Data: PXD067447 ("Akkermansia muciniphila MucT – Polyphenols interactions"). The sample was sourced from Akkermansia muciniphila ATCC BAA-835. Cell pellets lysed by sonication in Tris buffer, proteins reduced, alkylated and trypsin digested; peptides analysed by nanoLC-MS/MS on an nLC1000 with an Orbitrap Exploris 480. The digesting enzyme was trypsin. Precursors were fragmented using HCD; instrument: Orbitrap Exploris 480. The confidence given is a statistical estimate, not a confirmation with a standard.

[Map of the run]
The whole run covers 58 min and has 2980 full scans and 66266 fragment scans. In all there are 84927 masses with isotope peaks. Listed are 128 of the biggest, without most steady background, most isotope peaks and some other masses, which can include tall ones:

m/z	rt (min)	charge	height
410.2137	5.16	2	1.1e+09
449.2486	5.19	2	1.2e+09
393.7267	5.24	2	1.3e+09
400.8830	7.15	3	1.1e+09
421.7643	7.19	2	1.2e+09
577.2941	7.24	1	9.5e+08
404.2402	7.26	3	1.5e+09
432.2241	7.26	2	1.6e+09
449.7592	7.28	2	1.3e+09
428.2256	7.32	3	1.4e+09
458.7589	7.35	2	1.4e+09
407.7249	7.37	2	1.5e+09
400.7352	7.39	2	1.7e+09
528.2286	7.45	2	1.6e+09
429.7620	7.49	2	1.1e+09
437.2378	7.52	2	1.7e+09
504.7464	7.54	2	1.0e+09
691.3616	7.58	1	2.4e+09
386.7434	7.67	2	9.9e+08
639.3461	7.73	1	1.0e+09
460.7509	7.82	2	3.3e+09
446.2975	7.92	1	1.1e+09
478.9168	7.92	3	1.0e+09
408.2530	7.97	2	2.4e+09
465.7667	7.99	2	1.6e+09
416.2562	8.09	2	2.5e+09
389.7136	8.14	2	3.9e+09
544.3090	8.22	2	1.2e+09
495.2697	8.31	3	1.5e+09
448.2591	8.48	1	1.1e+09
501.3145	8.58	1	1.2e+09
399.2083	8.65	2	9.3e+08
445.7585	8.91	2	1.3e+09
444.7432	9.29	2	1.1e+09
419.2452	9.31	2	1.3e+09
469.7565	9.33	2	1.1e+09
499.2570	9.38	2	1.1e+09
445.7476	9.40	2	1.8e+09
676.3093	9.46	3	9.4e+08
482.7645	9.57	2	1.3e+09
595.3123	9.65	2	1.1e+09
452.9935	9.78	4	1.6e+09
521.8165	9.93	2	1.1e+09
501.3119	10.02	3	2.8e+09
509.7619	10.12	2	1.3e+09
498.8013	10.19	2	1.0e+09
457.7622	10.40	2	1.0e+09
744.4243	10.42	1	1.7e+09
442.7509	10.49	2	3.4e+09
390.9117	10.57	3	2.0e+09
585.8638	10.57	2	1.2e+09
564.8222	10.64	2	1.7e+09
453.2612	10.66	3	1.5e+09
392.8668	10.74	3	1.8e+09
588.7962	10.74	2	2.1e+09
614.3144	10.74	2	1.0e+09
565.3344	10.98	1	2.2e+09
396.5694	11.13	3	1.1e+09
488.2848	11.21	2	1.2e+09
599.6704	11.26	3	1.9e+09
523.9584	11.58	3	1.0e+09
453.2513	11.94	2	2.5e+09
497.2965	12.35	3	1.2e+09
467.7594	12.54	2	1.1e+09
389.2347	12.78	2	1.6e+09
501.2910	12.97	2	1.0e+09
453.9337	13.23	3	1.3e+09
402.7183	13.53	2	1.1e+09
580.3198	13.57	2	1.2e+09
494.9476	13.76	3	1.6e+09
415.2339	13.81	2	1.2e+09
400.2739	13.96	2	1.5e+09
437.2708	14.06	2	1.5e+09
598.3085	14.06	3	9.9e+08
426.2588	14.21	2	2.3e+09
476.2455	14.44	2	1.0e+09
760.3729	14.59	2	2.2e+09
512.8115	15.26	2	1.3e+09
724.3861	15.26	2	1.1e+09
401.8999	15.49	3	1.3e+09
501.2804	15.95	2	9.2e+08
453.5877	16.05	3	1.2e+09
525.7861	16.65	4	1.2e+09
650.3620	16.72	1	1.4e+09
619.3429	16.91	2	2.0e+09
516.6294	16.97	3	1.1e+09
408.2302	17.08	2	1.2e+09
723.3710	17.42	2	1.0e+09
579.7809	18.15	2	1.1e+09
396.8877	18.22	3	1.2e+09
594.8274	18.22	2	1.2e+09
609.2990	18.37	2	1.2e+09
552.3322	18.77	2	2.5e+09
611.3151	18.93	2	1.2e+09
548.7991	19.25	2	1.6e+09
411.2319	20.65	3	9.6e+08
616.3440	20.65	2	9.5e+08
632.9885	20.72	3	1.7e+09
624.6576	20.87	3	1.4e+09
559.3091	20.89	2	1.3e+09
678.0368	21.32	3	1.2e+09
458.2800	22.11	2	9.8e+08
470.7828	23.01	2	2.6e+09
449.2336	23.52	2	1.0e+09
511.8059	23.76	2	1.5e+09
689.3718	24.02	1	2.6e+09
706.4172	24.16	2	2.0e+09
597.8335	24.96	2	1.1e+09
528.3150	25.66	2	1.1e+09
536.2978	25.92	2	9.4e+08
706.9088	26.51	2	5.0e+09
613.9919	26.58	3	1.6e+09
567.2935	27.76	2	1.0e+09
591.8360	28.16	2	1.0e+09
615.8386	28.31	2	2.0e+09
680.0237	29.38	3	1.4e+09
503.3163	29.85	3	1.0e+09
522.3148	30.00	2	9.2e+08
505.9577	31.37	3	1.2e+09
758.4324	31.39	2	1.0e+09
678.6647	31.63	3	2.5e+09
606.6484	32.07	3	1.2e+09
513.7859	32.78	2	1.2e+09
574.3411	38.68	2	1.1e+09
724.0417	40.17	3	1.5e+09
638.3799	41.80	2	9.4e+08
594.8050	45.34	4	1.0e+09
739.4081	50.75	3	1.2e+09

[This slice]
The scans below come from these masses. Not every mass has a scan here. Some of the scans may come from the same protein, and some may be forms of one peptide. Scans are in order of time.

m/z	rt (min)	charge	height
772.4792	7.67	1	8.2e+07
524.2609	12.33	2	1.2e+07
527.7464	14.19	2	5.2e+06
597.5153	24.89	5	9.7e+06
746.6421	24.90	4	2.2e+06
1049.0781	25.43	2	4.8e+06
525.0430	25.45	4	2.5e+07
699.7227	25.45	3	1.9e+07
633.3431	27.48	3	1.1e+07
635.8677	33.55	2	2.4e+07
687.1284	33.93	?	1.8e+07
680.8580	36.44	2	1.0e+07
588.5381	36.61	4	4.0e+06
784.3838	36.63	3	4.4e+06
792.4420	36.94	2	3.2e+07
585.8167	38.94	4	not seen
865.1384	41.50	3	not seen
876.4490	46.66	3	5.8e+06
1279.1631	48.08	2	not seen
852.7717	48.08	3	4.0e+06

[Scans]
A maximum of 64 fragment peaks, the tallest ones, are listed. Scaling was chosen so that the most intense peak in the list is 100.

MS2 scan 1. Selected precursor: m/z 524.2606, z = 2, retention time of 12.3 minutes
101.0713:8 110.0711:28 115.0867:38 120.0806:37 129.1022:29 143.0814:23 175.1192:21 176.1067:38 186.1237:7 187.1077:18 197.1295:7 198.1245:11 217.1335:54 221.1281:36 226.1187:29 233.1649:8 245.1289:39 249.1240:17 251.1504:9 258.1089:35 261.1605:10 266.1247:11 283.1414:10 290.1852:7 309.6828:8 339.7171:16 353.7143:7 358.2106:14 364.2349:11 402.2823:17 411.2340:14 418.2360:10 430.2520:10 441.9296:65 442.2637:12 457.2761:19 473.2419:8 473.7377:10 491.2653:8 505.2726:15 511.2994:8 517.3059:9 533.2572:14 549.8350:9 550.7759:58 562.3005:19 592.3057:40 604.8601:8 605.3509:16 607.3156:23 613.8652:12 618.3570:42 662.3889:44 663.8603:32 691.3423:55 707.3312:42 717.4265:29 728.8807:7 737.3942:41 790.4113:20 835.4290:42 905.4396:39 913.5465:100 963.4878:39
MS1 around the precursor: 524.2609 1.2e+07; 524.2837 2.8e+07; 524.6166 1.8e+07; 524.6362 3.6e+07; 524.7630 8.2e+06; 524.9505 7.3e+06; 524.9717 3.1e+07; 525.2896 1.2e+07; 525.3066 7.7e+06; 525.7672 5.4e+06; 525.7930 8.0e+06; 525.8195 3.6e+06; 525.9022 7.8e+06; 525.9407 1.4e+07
Identified fragments: 491.2653 y5, 562.3005 y6 +A, 691.3423 y7 +E, 790.4113 y8 +V, 905.4396 y9 +D, 143.0814 b2 +AA, 258.1089 b3 +D, 115.0867 a2
Likeliest peptide: AADVEACVAKA (confidence 0.99)
From: UDP-N-acetylmuramoylalanine--D-glutamate ligase (murD, B2UPV8)

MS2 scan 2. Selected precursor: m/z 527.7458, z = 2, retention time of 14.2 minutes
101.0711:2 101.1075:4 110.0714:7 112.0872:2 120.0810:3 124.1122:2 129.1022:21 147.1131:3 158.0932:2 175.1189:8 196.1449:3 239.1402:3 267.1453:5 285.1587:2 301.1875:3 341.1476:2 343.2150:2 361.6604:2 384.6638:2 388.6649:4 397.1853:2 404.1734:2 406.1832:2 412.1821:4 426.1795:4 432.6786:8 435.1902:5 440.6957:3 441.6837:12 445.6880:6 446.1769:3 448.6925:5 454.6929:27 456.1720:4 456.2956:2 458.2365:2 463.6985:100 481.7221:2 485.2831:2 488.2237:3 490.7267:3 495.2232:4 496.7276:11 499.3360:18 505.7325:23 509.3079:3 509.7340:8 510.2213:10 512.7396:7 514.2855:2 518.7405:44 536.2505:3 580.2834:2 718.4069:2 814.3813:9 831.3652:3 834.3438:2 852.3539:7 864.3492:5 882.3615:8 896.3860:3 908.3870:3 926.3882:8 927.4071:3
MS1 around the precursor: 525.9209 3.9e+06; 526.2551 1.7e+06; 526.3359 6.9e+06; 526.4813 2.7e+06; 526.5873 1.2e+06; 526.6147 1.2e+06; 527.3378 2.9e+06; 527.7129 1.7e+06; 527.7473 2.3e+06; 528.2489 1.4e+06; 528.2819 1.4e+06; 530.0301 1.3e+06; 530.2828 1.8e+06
Identified fragments: none
Likeliest peptide: no confident match

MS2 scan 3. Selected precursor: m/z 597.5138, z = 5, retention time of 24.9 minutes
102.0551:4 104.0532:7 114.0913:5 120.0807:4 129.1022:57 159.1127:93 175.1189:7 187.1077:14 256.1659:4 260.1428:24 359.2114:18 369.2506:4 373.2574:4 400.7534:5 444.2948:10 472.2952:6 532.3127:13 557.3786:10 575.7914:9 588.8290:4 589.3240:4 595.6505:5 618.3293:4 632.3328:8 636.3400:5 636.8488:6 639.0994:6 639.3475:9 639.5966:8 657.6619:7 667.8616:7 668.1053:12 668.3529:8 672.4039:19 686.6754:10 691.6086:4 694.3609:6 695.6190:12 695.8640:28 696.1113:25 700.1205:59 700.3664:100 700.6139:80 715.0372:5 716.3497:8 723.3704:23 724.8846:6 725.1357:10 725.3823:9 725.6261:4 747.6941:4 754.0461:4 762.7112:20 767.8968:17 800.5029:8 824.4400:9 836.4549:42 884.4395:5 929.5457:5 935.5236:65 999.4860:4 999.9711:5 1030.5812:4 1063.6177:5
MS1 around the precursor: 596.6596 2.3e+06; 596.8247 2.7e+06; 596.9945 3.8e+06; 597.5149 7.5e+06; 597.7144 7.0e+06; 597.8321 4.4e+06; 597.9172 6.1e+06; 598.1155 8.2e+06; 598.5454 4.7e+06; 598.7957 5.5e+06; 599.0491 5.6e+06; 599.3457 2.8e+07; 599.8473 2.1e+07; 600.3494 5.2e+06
Identified fragments: 175.1189 y1 +R, 373.2574 y3 +VV, 444.2948 y4 +A, 557.3786 y5 +L, 672.4039 y6 +D, 800.5029 y7 +K, 400.7534 y7++, 929.5457 y8 +E, 1030.5812 y9 +T, 636.8488 y11++ +NQ, 694.3609 y12++ +D, 767.8968 y13++ +F, 824.4400 y14++ +I, 595.6505 y15+++ +H, 187.1077 b2 +SV, 725.3823 b12++, 159.1127 a2, 102.0551 imm E, 120.0807 imm F
Likeliest peptide: SVEDYHRAKLHIFDNQTEKDLAVVR (confidence 0.99)
From: UDP-N-acetylmuramoylalanine--D-glutamate ligase (murD, B2UPV8)
Likely co-fragmented peptide: MKVLSSLASMK [z=2] - 260.1428 b2, 359.2114 b3, 472.2952 b4, 636.3400 y6, 723.3704 y7, 836.4549 y8, 935.5236 y9, 1063.6177 y10

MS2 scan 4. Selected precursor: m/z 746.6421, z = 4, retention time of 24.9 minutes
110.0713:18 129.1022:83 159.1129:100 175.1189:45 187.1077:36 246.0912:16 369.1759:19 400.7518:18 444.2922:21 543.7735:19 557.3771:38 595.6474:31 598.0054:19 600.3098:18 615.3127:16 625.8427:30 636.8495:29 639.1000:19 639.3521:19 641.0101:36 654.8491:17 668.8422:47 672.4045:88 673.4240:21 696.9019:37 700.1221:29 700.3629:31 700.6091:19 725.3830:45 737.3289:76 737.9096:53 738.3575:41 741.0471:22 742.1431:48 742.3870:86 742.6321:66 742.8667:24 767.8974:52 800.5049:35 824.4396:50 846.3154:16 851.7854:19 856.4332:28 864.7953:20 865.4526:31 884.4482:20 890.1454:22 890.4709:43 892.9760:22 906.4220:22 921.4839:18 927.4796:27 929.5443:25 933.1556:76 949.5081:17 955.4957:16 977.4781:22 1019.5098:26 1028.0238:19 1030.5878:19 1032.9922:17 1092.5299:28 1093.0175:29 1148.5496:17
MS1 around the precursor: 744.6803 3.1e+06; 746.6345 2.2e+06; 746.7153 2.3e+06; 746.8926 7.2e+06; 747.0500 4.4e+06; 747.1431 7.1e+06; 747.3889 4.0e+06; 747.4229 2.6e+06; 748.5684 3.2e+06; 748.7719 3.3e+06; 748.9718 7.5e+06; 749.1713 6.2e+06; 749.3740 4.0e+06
Same neutral mass as scan 3, in a different charge state and at about the same time. Recurring here: scan 3's y7, y7++, y8, y9, y11++, y13++, y14++ and y15+++.
Identified fragments: 175.1189 y1 +R, 444.2922 y4 +AVV, 557.3771 y5 +L, 672.4045 y6 +D, 800.5049 y7 +K, 400.7518 y7++, 929.5443 y8 +E, 1030.5878 y9 +T, 636.8495 y11++ +NQ, 767.8974 y13++ +FD, 824.4396 y14++ +I, 892.9760 y15++ +H, 595.6474 y15+++, 949.5081 y16++ +L, 851.7854 y21+++, 890.1454 y22+++ +D, 933.1556 y23+++ +E, 187.1077 b2 +SV, 543.7735 b9++, 600.3098 b10++ +L, 668.8422 b11++ +H, 725.3830 b12++ +I, 856.4332 b14++ +FD, 977.4781 b16++ +NQ, 1092.5299 b18++ +TE, 884.4482 y15-NH3++, 159.1129 a2, 742.1431 precursor-H2O++++, 742.3870 precursor-NH3++++, 110.0713 imm H, 742.6321 precursor-NH3++++ isotope
Likeliest peptide: SVEDYHRAKLHIFDNQTEKDLAVVR (confidence 0.99)
From: UDP-N-acetylmuramoylalanine--D-glutamate ligase (murD, B2UPV8)

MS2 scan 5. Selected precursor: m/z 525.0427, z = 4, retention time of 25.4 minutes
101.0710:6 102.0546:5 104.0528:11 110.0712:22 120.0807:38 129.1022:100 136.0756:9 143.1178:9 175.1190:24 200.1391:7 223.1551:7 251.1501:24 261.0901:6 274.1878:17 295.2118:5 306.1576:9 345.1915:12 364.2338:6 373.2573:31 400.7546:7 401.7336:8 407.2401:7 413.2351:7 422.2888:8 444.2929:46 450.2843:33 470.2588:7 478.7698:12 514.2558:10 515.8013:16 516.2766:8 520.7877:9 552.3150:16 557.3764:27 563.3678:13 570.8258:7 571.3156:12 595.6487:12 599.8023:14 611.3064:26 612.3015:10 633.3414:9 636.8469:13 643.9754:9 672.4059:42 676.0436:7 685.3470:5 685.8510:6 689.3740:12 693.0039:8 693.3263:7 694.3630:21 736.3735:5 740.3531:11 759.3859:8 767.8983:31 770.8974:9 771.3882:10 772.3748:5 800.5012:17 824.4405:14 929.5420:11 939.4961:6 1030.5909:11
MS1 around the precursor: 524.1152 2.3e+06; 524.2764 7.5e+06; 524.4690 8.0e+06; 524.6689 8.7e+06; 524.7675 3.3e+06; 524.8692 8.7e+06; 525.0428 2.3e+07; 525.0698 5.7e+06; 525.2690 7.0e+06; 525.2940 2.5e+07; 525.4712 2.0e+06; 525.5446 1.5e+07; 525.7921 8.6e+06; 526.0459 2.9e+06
Relative to scan 3, the neutral mass is about 886.39 Da lighter. Recurring here: scan 3's y7++, y8, y9, y11++, y12++, y13++, y14++ and y15+++.
Identified fragments: 175.1190 y1 +R, 274.1878 y2 +V, 373.2573 y3 +V, 444.2929 y4 +A, 557.3764 y5 +L, 672.4059 y6 +D, 800.5012 y7 +K, 400.7546 y7++, 929.5420 y8 +E, 1030.5909 y9 +T, 515.8013 y9++, 636.8469 y11++ +NQ, 694.3630 y12++ +D, 767.8983 y13++ +F, 824.4405 y14++ +I, 595.6487 y15+++ +H, 633.3414 y16+++ +L, 676.0436 y17+++ +K, 200.1391 b2 +AK, 450.2843 b4 +LH, 563.3678 b5 +I, 413.2351 b7++ +FD, 939.4961 b8 +N, 470.2588 b8++, 770.8974 b13++, 570.8258 y10-H2O++, 571.3156 y10-NH3++, 685.8510 y12-NH3++, 759.3859 y13-NH3++, 295.2118 b3-H2O, 422.2888 a4, 520.7877 precursor-NH3++++, 223.1551 internal-LH-CO, 251.1501 internal-LH, 364.2338 internal-LHI, 101.0710 imm Q, 102.0546 imm E, 110.0712 imm H, 120.0807 imm F
Likeliest peptide: AKLHIFDNQTEKDLAVVR (confidence 0.99)
From: UDP-N-acetylmuramoylalanine--D-glutamate ligase (murD, B2UPV8)

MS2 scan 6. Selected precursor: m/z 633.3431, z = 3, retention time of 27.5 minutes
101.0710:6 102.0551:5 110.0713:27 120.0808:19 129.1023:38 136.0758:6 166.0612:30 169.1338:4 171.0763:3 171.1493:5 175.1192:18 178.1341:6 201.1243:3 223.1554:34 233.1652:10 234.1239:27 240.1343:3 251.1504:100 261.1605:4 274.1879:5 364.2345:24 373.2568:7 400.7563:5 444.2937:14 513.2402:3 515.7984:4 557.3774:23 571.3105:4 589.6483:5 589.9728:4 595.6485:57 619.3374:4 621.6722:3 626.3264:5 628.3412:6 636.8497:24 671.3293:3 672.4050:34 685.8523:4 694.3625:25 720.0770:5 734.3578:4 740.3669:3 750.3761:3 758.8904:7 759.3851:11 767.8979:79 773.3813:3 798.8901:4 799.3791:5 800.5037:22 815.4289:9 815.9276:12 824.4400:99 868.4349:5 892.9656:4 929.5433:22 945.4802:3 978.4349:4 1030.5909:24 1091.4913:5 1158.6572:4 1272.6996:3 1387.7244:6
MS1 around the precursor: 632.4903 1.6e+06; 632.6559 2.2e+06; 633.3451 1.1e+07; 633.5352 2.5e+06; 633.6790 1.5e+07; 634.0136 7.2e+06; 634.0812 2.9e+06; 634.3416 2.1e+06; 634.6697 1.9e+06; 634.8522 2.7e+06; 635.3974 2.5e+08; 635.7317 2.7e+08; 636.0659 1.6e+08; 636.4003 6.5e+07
Relative to scan 5, this peptide measures about 199.13 Da lighter. The peaks in common include scan 5's y8, y9, y9++, y11++, y12++, y13++, y14++ and y15+++. Moved by the same mass, divided by the ion's charge: scan 5's b4 to 251.1504 (b2 here), b5 to 364.2345 (b3 here), b8 to 740.3669 (b6 here), b13++ to 671.3293 (b11++ here).
Identified fragments: 175.1192 y1 +R, 274.1879 y2 +V, 373.2568 y3 +V, 444.2937 y4 +A, 557.3774 y5 +L, 672.4050 y6 +D, 800.5037 y7 +K, 400.7563 y7++, 929.5433 y8 +E, 1030.5909 y9 +T, 515.7984 y9++, 1158.6572 y10 +Q, 1272.6996 y11 +N, 636.8497 y11++, 1387.7244 y12 +D, 694.3625 y12++, 767.8979 y13++ +F, 824.4400 y14++ +I, 892.9656 y15++ +H, 595.6485 y15+++, 251.1504 b2 +LH, 364.2345 b3 +I, 626.3264 b5 +FD, 740.3669 b6 +N, 868.4349 b7 +Q, 671.3293 b11++, 571.3105 y10-NH3++, 628.3412 y11-NH3++, 685.8523 y12-NH3++, 758.8904 y13-H2O++, 759.3851 y13-NH3++, 815.4289 y14-H2O++, 815.9276 y14-NH3++, 223.1554 a2, 233.1652 internal-IF-CO, 261.1605 internal-IF, 101.0710 imm Q, 102.0551 imm E, 110.0713 imm H, 120.0808 imm F
Likeliest peptide: LHIFDNQTEKDLAVVR (confidence 0.99)
From: UDP-N-acetylmuramoylalanine--D-glutamate ligase (murD, B2UPV8)

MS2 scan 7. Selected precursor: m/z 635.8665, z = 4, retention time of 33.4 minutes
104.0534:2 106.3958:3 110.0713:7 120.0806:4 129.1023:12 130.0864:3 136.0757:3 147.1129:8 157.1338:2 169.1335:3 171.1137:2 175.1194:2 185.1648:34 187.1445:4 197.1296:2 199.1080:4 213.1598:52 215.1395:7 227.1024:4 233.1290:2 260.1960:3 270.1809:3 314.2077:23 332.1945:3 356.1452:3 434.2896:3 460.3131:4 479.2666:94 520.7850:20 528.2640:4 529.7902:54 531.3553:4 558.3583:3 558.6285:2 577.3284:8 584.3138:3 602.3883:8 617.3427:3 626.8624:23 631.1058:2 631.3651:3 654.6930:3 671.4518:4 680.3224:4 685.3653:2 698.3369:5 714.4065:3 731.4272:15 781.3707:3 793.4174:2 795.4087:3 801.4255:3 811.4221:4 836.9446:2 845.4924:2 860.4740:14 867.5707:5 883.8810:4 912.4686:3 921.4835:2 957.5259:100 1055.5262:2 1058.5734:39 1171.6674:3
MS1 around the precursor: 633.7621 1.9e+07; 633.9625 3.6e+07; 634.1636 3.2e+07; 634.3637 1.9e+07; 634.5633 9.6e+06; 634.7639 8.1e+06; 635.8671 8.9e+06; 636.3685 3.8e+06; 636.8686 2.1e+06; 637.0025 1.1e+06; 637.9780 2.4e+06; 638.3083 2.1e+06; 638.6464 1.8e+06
Identified fragments: 147.1129 y1 +K, 332.1945 y4 +AGG, 558.3583 y6 +LI, 671.4518 y7 +I, 867.5707 y9 +PV, 434.2896 y9++, 845.4924 y17++, 921.4835 b9, 617.3427 b12++ +ALK, 793.4174 b15++ +SQH, 836.9446 b16++ +S, 129.1023 y1-H2O, 130.0864 y1-NH3, 631.1058 precursor-H2O++++, 631.3651 precursor-NH3++++, 110.0713 imm H
Likeliest peptide: ATNLHALEAALKSQHSPVILIAGGK as its M+1 isotope (confidence 0.90)
From: UDP-N-acetylmuramoylalanine--D-glutamate ligase (murD, B2UPV8)

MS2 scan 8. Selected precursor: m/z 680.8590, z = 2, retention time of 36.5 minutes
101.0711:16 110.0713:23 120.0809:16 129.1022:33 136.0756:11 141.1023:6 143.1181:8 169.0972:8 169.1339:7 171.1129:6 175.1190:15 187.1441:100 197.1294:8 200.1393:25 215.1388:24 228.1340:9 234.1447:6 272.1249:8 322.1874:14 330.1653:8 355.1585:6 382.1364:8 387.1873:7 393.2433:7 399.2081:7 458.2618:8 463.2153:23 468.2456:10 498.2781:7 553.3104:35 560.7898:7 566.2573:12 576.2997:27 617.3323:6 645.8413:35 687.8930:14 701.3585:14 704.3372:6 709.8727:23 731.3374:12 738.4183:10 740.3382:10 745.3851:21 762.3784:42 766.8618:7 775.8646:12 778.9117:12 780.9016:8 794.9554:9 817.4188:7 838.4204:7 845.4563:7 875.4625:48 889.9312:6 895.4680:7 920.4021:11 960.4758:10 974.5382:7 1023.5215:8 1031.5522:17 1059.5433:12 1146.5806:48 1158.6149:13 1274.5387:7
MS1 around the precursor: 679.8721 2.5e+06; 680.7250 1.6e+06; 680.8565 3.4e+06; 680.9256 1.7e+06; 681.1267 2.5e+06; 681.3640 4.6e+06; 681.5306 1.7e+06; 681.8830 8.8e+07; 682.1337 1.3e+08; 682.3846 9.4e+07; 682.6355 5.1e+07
Identified fragments: 234.1447 y2 +SK, 463.2153 y4 +ND, 576.2997 y5 +L, 762.3784 y6 +W, 875.4625 y7 +L, 974.5382 y8 +V, 1031.5522 y9 +G, 1146.5806 y10 +D, 215.1388 b2 +TL, 330.1653 b3 +D, 387.1873 b4 +G, 129.1022 y1-H2O, 197.1294 b2-H2O, 468.2456 b5-H2O, 187.1441 a2, 272.1249 internal-DGV
Likeliest peptide: TLDGVLWLNDSK (confidence 0.99)
From: UDP-N-acetylmuramoylalanine--D-glutamate ligase (murD, B2UPV8)

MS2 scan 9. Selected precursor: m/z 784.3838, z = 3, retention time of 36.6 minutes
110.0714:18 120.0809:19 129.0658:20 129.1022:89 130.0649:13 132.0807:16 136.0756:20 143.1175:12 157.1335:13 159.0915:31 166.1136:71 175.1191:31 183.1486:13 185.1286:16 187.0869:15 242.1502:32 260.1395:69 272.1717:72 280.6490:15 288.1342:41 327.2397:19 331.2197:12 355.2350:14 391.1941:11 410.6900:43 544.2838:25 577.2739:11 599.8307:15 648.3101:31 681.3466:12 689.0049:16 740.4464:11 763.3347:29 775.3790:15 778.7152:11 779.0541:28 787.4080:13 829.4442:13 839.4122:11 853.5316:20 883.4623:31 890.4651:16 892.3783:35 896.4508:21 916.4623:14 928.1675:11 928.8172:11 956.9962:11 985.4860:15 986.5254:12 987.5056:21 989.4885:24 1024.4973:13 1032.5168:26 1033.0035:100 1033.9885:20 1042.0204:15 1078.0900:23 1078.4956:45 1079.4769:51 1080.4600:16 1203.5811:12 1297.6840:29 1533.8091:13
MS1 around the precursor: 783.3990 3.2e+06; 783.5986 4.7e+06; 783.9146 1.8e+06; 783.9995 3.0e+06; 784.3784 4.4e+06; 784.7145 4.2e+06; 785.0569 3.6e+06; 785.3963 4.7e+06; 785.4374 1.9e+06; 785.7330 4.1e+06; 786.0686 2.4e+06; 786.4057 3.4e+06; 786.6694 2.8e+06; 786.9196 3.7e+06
Identified fragments: 175.1191 y1 +R, 391.1941 y3 +SE, 577.2739 y4 +W, 648.3101 y5 +A, 763.3347 y6 +D, 892.3783 y7 +E, 288.1342 b2 +TW, 916.4623 b7, 1024.4973 b17++, 985.4860 b8-H2O, 260.1395 a2, 159.0915 imm W
Likeliest peptide: TWSWNKLSAAKWEDAWSER (confidence 0.99)
From: Ribosomal L11 methyltransferase (Amuc_1619, B2ULZ5)

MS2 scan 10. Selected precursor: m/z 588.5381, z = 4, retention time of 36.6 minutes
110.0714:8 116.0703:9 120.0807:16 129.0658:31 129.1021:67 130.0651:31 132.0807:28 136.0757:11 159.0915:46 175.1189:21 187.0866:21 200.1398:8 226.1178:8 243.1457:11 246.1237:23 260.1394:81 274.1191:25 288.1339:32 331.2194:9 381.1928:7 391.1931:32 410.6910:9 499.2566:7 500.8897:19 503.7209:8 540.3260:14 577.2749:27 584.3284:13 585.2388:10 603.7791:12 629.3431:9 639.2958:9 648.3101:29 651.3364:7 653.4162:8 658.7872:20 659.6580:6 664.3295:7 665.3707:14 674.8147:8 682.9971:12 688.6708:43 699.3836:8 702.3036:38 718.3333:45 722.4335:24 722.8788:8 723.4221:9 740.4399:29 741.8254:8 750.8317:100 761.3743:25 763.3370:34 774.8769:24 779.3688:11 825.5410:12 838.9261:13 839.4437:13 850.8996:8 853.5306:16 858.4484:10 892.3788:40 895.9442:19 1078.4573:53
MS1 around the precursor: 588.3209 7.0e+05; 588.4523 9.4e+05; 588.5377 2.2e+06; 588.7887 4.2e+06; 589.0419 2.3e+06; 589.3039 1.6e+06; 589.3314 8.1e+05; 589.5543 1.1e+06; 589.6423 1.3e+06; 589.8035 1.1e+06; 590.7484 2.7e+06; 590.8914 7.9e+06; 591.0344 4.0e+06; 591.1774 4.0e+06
Same neutral mass as scan 9, at another charge and at about the same time. The peaks in common include scan 9's b2, y1, y3, y4, y5, y6 and y7.
Identified fragments: 175.1189 y1 +R, 391.1931 y3 +SE, 577.2749 y4 +W, 648.3101 y5 +A, 763.3370 y6 +D, 892.3788 y7 +E, 1078.4573 y8 +W, 603.7791 y9++ +K, 639.2958 y10++ +A, 674.8147 y11++ +A, 718.3333 y12++ +S, 774.8769 y13++ +L, 838.9261 y14++ +K, 895.9442 y15++ +N, 659.6580 y16+++ +W, 688.6708 y17+++ +S, 288.1339 b2 +TW, 260.1394 a2, 200.1398 internal-AK, 243.1457 internal-NK, 246.1237 internal-WS-CO, 274.1191 internal-WS, 159.0915 imm W
Likeliest peptide: TWSWNKLSAAKWEDAWSER (confidence 0.99)
From: Ribosomal L11 methyltransferase (Amuc_1619, B2ULZ5)

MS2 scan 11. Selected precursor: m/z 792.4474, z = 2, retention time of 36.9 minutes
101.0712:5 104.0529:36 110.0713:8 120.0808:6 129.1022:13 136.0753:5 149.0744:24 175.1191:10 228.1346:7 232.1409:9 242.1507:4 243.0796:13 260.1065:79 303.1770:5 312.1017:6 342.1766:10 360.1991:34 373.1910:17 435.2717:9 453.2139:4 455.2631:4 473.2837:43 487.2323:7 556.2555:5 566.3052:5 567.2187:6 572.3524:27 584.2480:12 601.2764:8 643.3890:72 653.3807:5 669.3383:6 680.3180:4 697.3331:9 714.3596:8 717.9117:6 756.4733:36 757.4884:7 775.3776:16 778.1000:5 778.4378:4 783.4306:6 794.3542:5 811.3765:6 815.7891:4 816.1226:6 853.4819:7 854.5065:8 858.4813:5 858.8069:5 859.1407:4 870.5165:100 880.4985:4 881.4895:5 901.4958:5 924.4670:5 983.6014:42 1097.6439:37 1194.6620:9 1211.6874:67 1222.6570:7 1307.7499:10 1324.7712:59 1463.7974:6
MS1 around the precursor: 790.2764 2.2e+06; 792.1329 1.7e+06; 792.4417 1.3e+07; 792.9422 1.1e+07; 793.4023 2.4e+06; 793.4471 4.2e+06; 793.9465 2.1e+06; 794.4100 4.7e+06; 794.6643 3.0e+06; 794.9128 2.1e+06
Identified fragments: 175.1191 y1 +R, 232.1409 y2 +G, 303.1770 y3 +A, 360.1991 y4 +G, 473.2837 y5 +L, 572.3524 y6 +V, 643.3890 y7 +A, 756.4733 y8 +I, 870.5165 y9 +N, 983.6014 y10 +L, 1097.6439 y11 +N, 1211.6874 y12 +N, 1324.7712 y13 +L, 260.1065 b2 +MQ, 373.1910 b3 +L, 487.2323 b4 +N, 601.2764 b5 +N, 714.3596 b6 +L, 853.4819 y9-NH3, 1194.6620 y12-NH3, 1307.7499 y13-NH3, 243.0796 b2-NH3, 584.2480 b5-NH3, 697.3331 b6-NH3, 811.3765 b7-NH3, 924.4670 b8-NH3, 783.4306 precursor-H2O++, 228.1346 internal-LN, 242.1507 internal-QL, 342.1766 internal-LNN, 455.2631 internal-LNNL, 101.0712 imm Q, 104.0529 imm M
Likeliest peptide: MQLNNLNIAVLGAGR (confidence 0.90)
From: UDP-N-acetylmuramoylalanine--D-glutamate ligase (murD, B2UPV8)

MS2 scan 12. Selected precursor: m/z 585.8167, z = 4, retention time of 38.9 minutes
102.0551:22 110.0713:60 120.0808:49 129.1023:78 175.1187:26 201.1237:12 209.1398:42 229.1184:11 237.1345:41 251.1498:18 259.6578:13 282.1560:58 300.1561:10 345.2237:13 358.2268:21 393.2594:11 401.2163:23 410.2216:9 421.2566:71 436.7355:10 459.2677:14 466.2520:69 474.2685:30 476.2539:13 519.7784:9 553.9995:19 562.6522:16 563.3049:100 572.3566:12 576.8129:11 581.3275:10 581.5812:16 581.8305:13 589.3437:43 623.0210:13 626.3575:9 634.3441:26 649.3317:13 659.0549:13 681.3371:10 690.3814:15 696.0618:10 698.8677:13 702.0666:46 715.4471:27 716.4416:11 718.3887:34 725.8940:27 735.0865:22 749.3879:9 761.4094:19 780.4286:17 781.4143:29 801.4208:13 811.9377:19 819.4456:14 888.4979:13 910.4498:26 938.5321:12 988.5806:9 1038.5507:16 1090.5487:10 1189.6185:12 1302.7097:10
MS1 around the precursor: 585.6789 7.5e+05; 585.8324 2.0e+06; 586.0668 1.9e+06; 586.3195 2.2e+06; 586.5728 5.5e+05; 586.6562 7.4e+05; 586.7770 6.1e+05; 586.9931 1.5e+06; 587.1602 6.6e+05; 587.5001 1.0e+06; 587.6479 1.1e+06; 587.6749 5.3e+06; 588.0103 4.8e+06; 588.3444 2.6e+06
Identified fragments: 175.1187 y1 +R, 466.2520 y4 +PGH, 563.3049 y5 +P, 282.1560 y5++, 634.3441 y6 +A, 781.4143 y7 +F, 910.4498 y8 +E, 1038.5507 y9 +K, 519.7784 y9++, 690.3814 y12++ +EVL, 725.8940 y13++ +A, 761.4094 y14++ +A, 811.9377 y15++ +T, 251.1498 b2 +HL, 421.2566 b4 +GI, 259.6578 b5++ +P, 589.3437 b6 +A, 718.3887 b7 +E, 819.4456 b8 +T, 410.2216 b8++, 1090.5487 b11 +AAE, 1189.6185 b12 +V, 1302.7097 b13 +L, 780.4286 b15++ +KE, 801.4208 b8-H2O, 401.2163 b8-H2O++, 436.7355 b9-H2O++, 393.2594 a4, 201.1237 internal-EV-CO, 229.1184 internal-EV, 300.1561 internal-AEV, 476.2539 internal-KEFA, 102.0551 imm E, 110.0713 imm H, 120.0808 imm F
Likeliest peptide: HLGIPAETAAEVLKEFAPPGHR (confidence 0.99)
From: UDP-N-acetylmuramoylalanine--D-glutamate ligase (murD, B2UPV8)

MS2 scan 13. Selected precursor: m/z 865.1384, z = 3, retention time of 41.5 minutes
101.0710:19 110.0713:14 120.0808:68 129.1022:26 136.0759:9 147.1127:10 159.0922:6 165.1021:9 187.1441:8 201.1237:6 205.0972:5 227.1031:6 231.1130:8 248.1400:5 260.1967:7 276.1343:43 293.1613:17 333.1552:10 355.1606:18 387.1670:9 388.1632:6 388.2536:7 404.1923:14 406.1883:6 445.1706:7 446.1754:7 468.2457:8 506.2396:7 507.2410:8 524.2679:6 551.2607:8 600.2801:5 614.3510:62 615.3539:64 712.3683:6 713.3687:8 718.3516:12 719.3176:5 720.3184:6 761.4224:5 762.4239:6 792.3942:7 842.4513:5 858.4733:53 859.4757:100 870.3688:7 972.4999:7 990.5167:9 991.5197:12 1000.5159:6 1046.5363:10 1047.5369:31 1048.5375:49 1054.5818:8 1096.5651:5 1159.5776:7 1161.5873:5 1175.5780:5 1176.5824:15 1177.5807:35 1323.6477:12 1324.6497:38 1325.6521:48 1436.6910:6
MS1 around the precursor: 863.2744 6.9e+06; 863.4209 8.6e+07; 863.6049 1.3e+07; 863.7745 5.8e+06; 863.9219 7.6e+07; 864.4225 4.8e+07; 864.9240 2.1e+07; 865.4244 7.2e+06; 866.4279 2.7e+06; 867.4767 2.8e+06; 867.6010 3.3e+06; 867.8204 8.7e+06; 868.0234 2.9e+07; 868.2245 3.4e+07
Identified fragments: 147.1127 y1 +K, 260.1967 y2 +L, 1054.5818 y19++, 1096.5651 b20++, 129.1022 y1-H2O, 468.2457 b5-H2O, 1325.6521 b12-NH3, 187.1441 a2, 859.4757 precursor-NH3+++, 110.0713 imm H, 159.0922 imm W
Likeliest peptide: TLDGVLWLNDSKATNLHALEAALK (confidence 0.60); something unlisted (confidence 0.40)
From: UDP-N-acetylmuramoylalanine--D-glutamate ligase (murD, B2UPV8), if the peptide is right

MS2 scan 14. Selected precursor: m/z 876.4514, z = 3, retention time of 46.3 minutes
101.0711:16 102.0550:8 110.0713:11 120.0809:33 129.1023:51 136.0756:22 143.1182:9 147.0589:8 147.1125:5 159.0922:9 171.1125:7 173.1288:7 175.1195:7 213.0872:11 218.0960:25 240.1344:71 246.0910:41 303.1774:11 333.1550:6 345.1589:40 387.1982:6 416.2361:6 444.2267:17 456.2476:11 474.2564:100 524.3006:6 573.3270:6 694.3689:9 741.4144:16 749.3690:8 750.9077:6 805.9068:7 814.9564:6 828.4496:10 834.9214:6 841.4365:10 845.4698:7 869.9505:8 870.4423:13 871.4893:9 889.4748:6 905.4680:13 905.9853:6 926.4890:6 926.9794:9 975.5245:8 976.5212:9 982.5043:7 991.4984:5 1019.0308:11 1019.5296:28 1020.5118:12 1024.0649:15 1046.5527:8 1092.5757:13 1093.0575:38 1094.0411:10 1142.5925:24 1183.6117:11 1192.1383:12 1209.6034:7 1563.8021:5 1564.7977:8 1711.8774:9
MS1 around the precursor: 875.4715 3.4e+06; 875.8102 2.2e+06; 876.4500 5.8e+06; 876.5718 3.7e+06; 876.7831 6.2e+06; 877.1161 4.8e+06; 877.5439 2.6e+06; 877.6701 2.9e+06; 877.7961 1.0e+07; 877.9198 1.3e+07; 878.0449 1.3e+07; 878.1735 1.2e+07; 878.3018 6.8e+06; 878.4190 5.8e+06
Identified fragments: 147.1125 y1 +K, 474.2564 y4 +PTE, 573.3270 y5 +V, 741.4144 y7 +PA, 828.4496 y8 +S, 975.5245 y9 +F, 1046.5527 y10 +A, 1183.6117 y11 +H, 869.9505 y16++, 926.4890 y17++ +I, 1019.0308 y19++ +GQ, 1092.5757 y20++ +F, 246.0910 b2 +AC(pam), 345.1589 b3 +V, 444.2267 b4 +V, 889.4748 b8, 129.1023 y1-H2O, 456.2476 y4-H2O, 1563.8021 b14-H2O, 218.0960 a2, 416.2361 a4, 870.4423 precursor-H2O+++, 143.1182 internal-AV-CO, 171.1125 internal-AV, 333.1550 internal-FGQ, 101.0711 imm Q, 102.0550 imm E, 110.0713 imm H, 120.0809 imm F, 976.5212 y9 isotope, 1564.7977 b14-H2O isotope
Likeliest peptide: AC(pam)VVFGQIADQLQHAFSPAVPTEK (confidence 0.75); something unlisted (confidence 0.25)
From: UDP-N-acetylmuramoylalanine--D-glutamate ligase (murD, B2UPV8), if the peptide is right

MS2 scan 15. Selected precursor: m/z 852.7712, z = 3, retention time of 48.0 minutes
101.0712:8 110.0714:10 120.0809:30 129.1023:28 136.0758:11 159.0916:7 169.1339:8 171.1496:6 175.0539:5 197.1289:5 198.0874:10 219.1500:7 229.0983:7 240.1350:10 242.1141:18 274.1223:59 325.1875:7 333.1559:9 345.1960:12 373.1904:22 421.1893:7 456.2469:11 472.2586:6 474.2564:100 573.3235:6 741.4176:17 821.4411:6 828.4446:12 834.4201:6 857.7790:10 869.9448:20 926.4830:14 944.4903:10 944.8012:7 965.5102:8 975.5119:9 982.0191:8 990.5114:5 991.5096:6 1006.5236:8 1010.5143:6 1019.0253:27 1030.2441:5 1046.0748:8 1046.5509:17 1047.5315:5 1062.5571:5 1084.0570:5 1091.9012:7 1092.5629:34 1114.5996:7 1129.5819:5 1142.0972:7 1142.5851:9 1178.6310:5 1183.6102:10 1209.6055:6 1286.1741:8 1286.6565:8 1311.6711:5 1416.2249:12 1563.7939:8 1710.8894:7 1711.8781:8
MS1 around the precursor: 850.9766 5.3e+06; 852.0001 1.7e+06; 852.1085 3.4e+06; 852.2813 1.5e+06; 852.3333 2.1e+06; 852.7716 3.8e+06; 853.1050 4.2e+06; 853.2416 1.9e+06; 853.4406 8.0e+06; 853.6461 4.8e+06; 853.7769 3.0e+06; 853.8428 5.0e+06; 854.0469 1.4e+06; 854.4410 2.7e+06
Identified fragments: 474.2564 y4, 573.3235 y5 +V, 741.4176 y7 +PA, 828.4446 y8 +S, 975.5119 y9 +F, 1046.5509 y10 +A, 1183.6102 y11 +H, 1311.6711 y12 +Q, 834.4201 y15++ +DQL, 869.9448 y16++ +A, 926.4830 y17++ +I, 990.5114 y18++ +Q, 1019.0253 y19++ +G, 1092.5629 y20++ +F, 1142.0972 y21++ +V, 175.0539 b2 +AC, 274.1223 b3 +V, 373.1904 b4 +V, 129.1023 y1-H2O, 456.2469 y4-H2O, 1010.5143 y19-NH3++, 345.1960 a4, 169.1339 internal-VP-CO, 197.1289 internal-VP, 333.1559 internal-FGQ, 101.0712 imm Q, 110.0714 imm H, 120.0809 imm F
Likeliest peptide: ACVVFGQIADQLQHAFSPAVPTEK (confidence 0.99)
From: UDP-N-acetylmuramoylalanine--D-glutamate ligase (murD, B2UPV8)

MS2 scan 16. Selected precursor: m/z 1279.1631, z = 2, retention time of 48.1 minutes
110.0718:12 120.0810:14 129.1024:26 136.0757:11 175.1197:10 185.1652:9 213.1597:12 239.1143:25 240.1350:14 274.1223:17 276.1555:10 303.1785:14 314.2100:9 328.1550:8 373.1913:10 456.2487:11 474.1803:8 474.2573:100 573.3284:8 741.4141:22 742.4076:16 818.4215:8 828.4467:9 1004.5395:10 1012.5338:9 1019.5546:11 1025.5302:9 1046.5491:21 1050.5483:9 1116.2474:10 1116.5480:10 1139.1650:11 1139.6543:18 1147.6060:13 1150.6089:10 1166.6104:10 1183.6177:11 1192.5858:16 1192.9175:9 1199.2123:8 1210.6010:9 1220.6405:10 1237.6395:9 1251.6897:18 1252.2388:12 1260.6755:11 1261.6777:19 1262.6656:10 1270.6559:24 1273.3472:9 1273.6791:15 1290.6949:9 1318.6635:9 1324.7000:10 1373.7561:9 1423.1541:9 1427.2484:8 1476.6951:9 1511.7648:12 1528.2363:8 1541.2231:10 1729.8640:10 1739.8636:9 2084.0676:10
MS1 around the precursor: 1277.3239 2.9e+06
Identified fragments: 276.1555 y2 +EK, 474.2573 y4 +PT, 573.3284 y5 +V, 741.4141 y7 +PA, 828.4467 y8 +S, 1046.5491 y10 +AF, 1183.6177 y11 +H, 274.1223 b3 +ACV, 373.1913 b4 +V, 818.4215 b8, 129.1024 y1-H2O, 456.2487 y4-H2O, 110.0718 imm H, 120.0810 imm F
Likeliest peptide: ACVVFGQIADQLQHAFSPAVPTEK as its M+1 isotope (confidence 0.30); ACVVFGQIADQ(deam)LQHAFSPAVPTEK (confidence 0.30); ACVVFGQIADQLQ(deam)HAFSPAVPTEK (confidence 0.30)
From: UDP-N-acetylmuramoylalanine--D-glutamate ligase (murD, B2UPV8)

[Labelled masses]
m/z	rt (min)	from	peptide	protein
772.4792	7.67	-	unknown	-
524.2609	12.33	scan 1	AADVEACVAKA	murD
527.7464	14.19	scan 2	unknown	-
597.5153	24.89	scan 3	SVEDYHRAKLHIFDNQTEKDLAVVR	murD
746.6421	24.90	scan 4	SVEDYHRAKLHIFDNQTEKDLAVVR	murD
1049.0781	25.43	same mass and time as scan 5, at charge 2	AKLHIFDNQTEKDLAVVR	murD
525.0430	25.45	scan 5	AKLHIFDNQTEKDLAVVR	murD
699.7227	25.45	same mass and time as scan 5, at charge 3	AKLHIFDNQTEKDLAVVR	murD
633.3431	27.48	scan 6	LHIFDNQTEKDLAVVR	murD
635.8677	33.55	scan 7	ATNLHALEAALKSQHSPVILIAGGK as its M+1 isotope	murD
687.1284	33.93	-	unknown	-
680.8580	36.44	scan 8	TLDGVLWLNDSK	murD
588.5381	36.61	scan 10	TWSWNKLSAAKWEDAWSER	Ribosomal L11 methyltransferase (B2ULZ5)
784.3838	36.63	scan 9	TWSWNKLSAAKWEDAWSER	Ribosomal L11 methyltransferase (B2ULZ5)
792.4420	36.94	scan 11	MQLNNLNIAVLGAGR	murD
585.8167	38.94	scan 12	HLGIPAETAAEVLKEFAPPGHR	murD
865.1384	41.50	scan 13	TLDGVLWLNDSKATNLHALEAALK (uncertain)	murD, if the peptide is right
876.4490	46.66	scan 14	AC(pam)VVFGQIADQLQHAFSPAVPTEK (uncertain)	murD, if the peptide is right
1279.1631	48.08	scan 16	ACVVFGQIADQLQHAFSPAVPTEK as its M+1 isotope (uncertain)	murD
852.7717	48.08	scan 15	ACVVFGQIADQLQHAFSPAVPTEK	murD

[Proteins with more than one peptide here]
- Scans 1, 3, 4, 5, 6, 7, 8, 11, 12, 15 and 16: 9 peptides of UDP-N-acetylmuramoylalanine--D-glutamate ligase (murD, B2UPV8). These scans cover residues 1-15, 189-213, 277-298, 304-340 and 359-393 of its 436 residues. Scans 13 and 14 may belong here too.